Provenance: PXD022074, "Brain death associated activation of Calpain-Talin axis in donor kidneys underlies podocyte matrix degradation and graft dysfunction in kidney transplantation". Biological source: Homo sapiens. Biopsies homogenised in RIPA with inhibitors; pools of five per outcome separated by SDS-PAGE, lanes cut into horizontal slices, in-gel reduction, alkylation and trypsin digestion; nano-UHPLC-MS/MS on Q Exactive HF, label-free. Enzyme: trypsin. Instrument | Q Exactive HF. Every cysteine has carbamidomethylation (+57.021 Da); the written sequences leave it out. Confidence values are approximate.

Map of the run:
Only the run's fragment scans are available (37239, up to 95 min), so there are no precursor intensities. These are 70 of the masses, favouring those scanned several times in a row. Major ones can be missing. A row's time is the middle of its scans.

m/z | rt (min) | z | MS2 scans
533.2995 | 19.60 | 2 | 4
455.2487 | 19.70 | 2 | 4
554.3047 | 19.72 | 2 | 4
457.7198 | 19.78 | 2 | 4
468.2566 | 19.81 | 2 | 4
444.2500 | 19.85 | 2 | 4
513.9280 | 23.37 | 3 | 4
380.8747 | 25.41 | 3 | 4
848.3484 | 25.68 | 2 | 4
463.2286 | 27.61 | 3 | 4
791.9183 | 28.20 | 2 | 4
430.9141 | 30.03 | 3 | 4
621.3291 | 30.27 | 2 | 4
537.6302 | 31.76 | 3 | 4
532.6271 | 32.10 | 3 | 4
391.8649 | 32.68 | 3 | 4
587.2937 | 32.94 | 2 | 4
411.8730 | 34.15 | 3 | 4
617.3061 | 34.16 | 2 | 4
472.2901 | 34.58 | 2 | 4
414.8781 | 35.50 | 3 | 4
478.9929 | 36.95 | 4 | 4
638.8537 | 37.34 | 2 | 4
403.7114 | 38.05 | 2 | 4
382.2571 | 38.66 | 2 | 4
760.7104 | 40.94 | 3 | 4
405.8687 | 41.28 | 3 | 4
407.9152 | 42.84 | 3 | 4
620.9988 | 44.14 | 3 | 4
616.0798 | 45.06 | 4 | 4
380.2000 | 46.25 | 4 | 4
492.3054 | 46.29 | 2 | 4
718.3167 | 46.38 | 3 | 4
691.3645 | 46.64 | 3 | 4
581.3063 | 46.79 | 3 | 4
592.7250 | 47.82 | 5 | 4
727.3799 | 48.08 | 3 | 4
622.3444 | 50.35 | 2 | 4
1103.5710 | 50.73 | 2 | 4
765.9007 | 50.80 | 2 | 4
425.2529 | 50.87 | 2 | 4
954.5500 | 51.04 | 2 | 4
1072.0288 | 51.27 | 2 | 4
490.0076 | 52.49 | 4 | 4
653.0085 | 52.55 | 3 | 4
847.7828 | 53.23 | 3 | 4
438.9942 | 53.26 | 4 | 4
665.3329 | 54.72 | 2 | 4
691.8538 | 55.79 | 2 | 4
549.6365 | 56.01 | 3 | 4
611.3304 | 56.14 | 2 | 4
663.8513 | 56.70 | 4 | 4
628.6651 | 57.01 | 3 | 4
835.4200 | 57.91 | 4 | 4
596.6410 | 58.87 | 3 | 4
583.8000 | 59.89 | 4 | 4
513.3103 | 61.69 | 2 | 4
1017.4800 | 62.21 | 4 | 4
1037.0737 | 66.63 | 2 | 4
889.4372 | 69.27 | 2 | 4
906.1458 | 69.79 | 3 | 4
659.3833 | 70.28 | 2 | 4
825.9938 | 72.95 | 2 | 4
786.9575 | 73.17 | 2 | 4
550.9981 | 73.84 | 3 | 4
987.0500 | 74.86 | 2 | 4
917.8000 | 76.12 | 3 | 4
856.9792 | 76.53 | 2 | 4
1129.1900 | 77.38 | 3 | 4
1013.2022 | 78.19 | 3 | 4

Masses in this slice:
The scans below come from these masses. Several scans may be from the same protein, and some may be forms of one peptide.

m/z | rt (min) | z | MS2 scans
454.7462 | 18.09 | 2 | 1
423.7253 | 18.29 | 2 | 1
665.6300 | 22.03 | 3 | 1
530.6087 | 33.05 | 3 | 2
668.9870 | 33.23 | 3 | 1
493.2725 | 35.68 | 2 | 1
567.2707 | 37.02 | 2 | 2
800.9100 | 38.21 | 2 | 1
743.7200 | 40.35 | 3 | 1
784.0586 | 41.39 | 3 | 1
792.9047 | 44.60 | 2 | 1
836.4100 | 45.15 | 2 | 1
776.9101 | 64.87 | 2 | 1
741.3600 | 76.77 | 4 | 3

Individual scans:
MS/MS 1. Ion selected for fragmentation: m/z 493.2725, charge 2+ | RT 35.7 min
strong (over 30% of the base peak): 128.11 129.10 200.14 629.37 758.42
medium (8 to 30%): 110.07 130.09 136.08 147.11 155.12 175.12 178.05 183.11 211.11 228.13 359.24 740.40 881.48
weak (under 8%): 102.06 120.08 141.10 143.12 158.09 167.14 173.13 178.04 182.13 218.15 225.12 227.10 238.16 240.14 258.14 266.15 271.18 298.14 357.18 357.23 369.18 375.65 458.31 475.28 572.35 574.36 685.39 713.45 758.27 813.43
Shortlist:
1) NLEGNVALR (confidence 90%)
Source protein: SH3 domain-containing YSC84-like protein 1 (SH3YL1, Q96HL8)
Identified fragments:
* 102.06 = immonium E
* 158.09 = y1-NH3
* 175.12 = y1
* 200.14 = a2
* 211.11 = b2-NH3
* 228.13 = b2
* 271.18 = y2-NH3
* 357.18 = b3
* 359.24 = y3
* 458.31 = y4
* 572.35 = y5
* 629.37 = y6
* 740.40 = y7-H2O
* 758.42 = y7

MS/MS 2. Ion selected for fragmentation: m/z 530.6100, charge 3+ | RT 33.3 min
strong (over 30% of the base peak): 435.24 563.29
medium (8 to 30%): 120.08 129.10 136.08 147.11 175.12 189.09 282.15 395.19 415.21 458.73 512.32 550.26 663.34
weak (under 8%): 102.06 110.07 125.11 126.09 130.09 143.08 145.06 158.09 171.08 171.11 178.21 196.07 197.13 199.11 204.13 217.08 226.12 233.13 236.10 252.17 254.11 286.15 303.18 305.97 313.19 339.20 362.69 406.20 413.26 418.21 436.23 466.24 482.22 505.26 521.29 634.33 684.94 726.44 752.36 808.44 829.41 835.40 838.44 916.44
Shortlist: none found

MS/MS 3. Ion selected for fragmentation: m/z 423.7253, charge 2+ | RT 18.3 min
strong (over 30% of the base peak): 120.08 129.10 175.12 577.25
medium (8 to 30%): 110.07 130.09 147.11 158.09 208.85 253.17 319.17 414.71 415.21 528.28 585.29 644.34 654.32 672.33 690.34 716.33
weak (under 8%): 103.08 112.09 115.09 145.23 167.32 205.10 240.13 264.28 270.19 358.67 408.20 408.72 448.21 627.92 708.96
Shortlist:
1) LREEGSR (confidence 99%)
Source protein: DnaJ homolog subfamily C member 17 (DNAJC17, Q9NVM6)
Identified fragments:
* 112.09 = immonium R-NH3
* 158.09 = y1-NH3
* 175.12 = y1
* 253.17 = b2-NH3
* 270.19 = b2
* 319.17 = y3
* 358.67 = y6-NH3++
* 415.21 = precursor-NH3++
* 448.21 = y4
* 528.28 = b4
* 577.25 = y5
* 585.29 = b5
* 654.32 = b6-H2O
* 672.33 = b6
* 716.33 = y6-NH3

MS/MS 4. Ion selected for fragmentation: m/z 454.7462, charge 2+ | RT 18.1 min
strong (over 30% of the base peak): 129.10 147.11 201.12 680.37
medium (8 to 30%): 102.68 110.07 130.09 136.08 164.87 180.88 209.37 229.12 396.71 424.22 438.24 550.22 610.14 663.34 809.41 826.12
Shortlist:
1) VEQKYNK (confidence 95%)
Source protein: Protein SET (SET, Q01105) (or a close relative)
Identified fragments:
* 129.10 = y1-H2O
* 130.09 = y1-NH3
* 136.08 = immonium Y
* 147.11 = y1
* 201.12 = a2
* 229.12 = b2
* 424.22 = y3
* 663.34 = y5-NH3
* 680.37 = y5
* 809.41 = y6

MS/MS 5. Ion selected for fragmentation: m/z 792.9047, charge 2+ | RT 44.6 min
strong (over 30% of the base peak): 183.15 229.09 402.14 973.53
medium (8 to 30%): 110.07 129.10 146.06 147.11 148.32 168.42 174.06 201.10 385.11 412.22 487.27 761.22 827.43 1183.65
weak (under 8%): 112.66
Shortlist:
1) [+42.0106]-MNNPIPSNLKSEAK (confidence 90%)
Source protein: SH3 domain-containing YSC84-like protein 1 (SH3YL1, Q96HL8)
Identified fragments:
* 129.10 = y1-H2O
* 146.06 = a1
* 147.11 = y1
* 174.06 = b1
* 201.10 = NN-CO internal
* 229.09 = NN internal
* 385.11 = b3-NH3
* 402.14 = b3
* 412.22 = IPSN internal
* 487.27 = y9++
* 973.53 = y9
* 1183.65 = y11

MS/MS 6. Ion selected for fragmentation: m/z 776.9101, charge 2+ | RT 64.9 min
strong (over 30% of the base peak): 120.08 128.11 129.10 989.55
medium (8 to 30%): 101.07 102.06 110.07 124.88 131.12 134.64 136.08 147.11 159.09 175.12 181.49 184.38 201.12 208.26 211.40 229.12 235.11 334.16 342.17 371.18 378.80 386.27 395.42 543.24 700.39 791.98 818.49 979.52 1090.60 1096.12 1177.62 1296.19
Shortlist:
1) LDFSTGNFNVLAVR (confidence 90%)
Source protein: Translocating chain-associated membrane protein 1 (TRAM1, Q15629)
Identified fragments:
* 120.08 = immonium F
* 175.12 = y1
* 201.12 = a2
* 229.12 = b2
* 818.49 = y7
* 989.55 = y9
* 1090.60 = y10

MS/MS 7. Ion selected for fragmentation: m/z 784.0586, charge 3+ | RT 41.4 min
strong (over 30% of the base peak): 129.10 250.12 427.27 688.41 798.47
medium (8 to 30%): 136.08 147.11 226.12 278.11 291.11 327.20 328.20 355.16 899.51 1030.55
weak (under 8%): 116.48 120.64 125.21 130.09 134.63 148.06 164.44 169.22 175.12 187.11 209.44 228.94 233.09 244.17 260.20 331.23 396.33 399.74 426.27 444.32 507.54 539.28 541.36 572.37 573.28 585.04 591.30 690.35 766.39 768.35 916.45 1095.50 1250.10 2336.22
Shortlist:
1) NYNKAVEEEDKMTPEQLAIK (confidence 99%)
Source protein: 26S proteasome non-ATPase regulatory subunit 14 (PSMD14, O00487)
Identified fragments:
* 129.10 = y1-H2O
* 130.09 = y1-NH3
* 136.08 = immonium Y
* 147.11 = y1
* 250.12 = a2
* 260.20 = y2
* 278.11 = b2
* 331.23 = y3
* 355.16 = PEQ internal
* 399.74 = y7++
* 426.27 = QLAI internal
* 444.32 = y4
* 539.28 = PEQLA internal
* 572.37 = y5
* 573.28 = b5-H2O
* 591.30 = b5
* 690.35 = b6
* 766.39 = y13++
* 798.47 = y7
* 899.51 = y8
* 1030.55 = y9

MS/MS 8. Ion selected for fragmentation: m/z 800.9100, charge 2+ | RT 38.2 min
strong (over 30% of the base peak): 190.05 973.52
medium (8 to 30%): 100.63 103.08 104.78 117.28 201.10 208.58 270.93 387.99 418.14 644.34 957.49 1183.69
Shortlist:
1) [+42.0106]-M[+15.9949]NNPIPSNLKSEAK (confidence 60%)
Source protein: SH3 domain-containing YSC84-like protein 1 (SH3YL1, Q96HL8), if the peptide is right
Identified fragments:
* 190.05 = b1
* 418.14 = b3
* 973.52 = y9
* 1183.69 = y11

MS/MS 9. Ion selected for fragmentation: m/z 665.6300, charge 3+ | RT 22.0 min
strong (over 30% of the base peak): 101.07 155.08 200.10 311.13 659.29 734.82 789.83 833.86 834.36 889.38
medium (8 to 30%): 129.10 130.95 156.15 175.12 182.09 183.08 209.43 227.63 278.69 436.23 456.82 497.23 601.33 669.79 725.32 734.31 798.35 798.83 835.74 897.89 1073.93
Shortlist:
1) QAQAQESEEEEESRSTR via the M+1 peak (confidence 90%)
Source protein: DnaJ homolog subfamily C member 17 (DNAJC17, Q9NVM6)
Identified fragments:
* 101.07 = a1
* 175.12 = y1
* 182.09 = b2-H2O
* 183.08 = b2-NH3
* 200.10 = b2
* 311.13 = b3-NH3
* 497.23 = y8++
* 659.29 = precursor-H2O+++
* 669.79 = y11++
* 725.32 = b7-H2O
* 734.31 = y12++
* 734.82 = y12++ 13C
* 789.83 = y13-NH3++
* 798.35 = y13++
* 833.86 = y14++
* 834.36 = y14++ 13C
* 889.38 = y15-NH3++
* 897.89 = y15++

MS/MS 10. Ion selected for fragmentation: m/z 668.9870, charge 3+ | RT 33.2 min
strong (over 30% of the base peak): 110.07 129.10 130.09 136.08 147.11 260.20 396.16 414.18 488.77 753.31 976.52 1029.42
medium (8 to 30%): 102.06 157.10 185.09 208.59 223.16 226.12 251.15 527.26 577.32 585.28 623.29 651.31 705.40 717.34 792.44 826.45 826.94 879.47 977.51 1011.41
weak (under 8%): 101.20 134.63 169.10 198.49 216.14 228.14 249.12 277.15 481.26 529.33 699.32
Shortlist:
1) EFHLNESGDPSSKSTEIK (confidence 99%)
Source protein: Protein SET (SET, Q01105)
Identified fragments:
* 102.06 = a1
* 110.07 = immonium H
* 129.10 = y1-H2O
* 130.09 = y1-NH3
* 147.11 = y1
* 157.10 = PS-CO internal
* 185.09 = PS internal
* 223.16 = HL-CO internal
* 228.14 = LN internal
* 249.12 = a2
* 251.15 = HL internal
* 260.20 = y2
* 396.16 = b3-H2O
* 414.18 = b3
* 488.77 = y9++
* 527.26 = b4
* 577.32 = y5
* 623.29 = b5-H2O
* 705.40 = y6
* 753.31 = b6-NH3
* 792.44 = y7
* 879.47 = y8
* 976.52 = y9
* 1011.41 = b9-H2O
* 1029.42 = b9

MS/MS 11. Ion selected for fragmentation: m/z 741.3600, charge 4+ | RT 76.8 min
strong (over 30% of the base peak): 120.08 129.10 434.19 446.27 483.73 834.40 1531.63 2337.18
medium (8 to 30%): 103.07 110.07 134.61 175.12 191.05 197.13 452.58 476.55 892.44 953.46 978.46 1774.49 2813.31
Shortlist: no confident match

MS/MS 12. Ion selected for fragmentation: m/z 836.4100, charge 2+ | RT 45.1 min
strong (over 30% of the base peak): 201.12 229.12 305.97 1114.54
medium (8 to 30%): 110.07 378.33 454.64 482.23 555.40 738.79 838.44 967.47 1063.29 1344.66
Shortlist:
1) VEVTEFEDIKSGYR (confidence 90%)
Source protein: Protein SET (SET, Q01105) (or a close relative)
Identified fragments:
* 201.12 = a2
* 229.12 = b2
* 482.23 = y4
* 838.44 = y7
* 967.47 = y8
* 1114.54 = y9
* 1344.66 = y11

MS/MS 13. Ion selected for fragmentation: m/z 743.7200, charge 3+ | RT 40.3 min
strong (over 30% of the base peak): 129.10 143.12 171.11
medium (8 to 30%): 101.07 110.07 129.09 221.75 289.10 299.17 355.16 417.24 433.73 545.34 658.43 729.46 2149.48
Shortlist:
1) AVEEEDKMTPEQLAIKNVGK (confidence 90%)
Source protein: 26S proteasome non-ATPase regulatory subunit 14 (PSMD14, O00487)
Identified fragments:
* 101.07 = immonium Q
* 129.10 = y1-H2O
* 143.12 = a2
* 171.11 = b2
* 355.16 = PEQ internal
* 417.24 = y4
* 545.34 = y5
* 658.43 = y6
* 729.46 = y7

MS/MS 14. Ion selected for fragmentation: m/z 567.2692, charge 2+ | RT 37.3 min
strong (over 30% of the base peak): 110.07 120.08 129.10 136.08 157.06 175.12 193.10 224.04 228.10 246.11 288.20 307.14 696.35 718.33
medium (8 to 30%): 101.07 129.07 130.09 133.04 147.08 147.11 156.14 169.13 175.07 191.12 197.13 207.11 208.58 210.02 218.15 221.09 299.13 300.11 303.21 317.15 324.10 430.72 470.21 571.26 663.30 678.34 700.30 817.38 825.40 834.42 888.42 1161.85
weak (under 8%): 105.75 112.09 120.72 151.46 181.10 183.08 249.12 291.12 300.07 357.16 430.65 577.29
Shortlist:
1) SSAAVFTYCK (confidence 99%)
Source protein: SH3 domain-containing YSC84-like protein 1 (SH3YL1, Q96HL8)
Identified fragments:
* 120.08 = immonium F
* 129.10 = y1-H2O
* 130.09 = y1-NH3
* 133.04 = immonium C(cam)
* 136.08 = immonium Y
* 147.08 = a2
* 147.11 = y1
* 157.06 = b2-H2O
* 175.07 = b2
* 228.10 = b3-H2O
* 246.11 = b3
* 249.12 = FT internal
* 299.13 = b4-H2O
* 307.14 = y2
* 317.15 = b4
* 470.21 = y3
* 571.26 = y4
* 700.30 = y5-H2O
* 718.33 = y5
* 817.38 = y6
* 888.42 = y7

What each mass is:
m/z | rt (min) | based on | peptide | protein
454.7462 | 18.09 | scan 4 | VEQKYNK | SET (or a close relative)
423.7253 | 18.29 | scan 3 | LREEGSR | DNAJC17
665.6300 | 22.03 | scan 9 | QAQAQESEEEEESRSTR via the M+1 peak | DNAJC17
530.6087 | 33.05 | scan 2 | unassigned | -
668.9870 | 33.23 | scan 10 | EFHLNESGDPSSKSTEIK | SET
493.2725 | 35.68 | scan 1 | NLEGNVALR | SH3YL1
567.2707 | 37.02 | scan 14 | SSAAVFTYCK | SH3YL1
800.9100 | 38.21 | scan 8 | [+42.0106]-M[+15.9949]NNPIPSNLKSEAK (uncertain) | SH3YL1, if the peptide is right
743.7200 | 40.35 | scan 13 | AVEEEDKMTPEQLAIKNVGK | PSMD14
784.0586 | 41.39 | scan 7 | NYNKAVEEEDKMTPEQLAIK | PSMD14
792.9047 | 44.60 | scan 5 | [+42.0106]-MNNPIPSNLKSEAK | SH3YL1
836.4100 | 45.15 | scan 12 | VEVTEFEDIKSGYR | SET (or a close relative)
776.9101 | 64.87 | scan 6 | LDFSTGNFNVLAVR | TRAM1
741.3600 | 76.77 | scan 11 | unassigned | -

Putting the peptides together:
- Scans 1, 5 and 14: 3 peptides of SH3 domain-containing YSC84-like protein 1 (SH3YL1, Q96HL8). These scans cover residues 1-14 and 136-154 of its 342 residues. Scan 8 may belong here too.
- Scans 3 and 9: 2 peptides of DnaJ homolog subfamily C member 17 (DNAJC17, Q9NVM6). These scans cover residues 106-122 and 131-137 of its 304 residues.
- Scans 4, 10 and 12: 3 peptides of Protein SET (SET, Q01105). These scans cover residues 69-75, 123-136 and 155-172 of its 290 residues. 2 of the peptides could also come from a close relative.
- Scans 7 and 13: 2 peptides of 26S proteasome non-ATPase regulatory subunit 14 (PSMD14, O00487). These scans cover residues 254-277 of its 310 residues.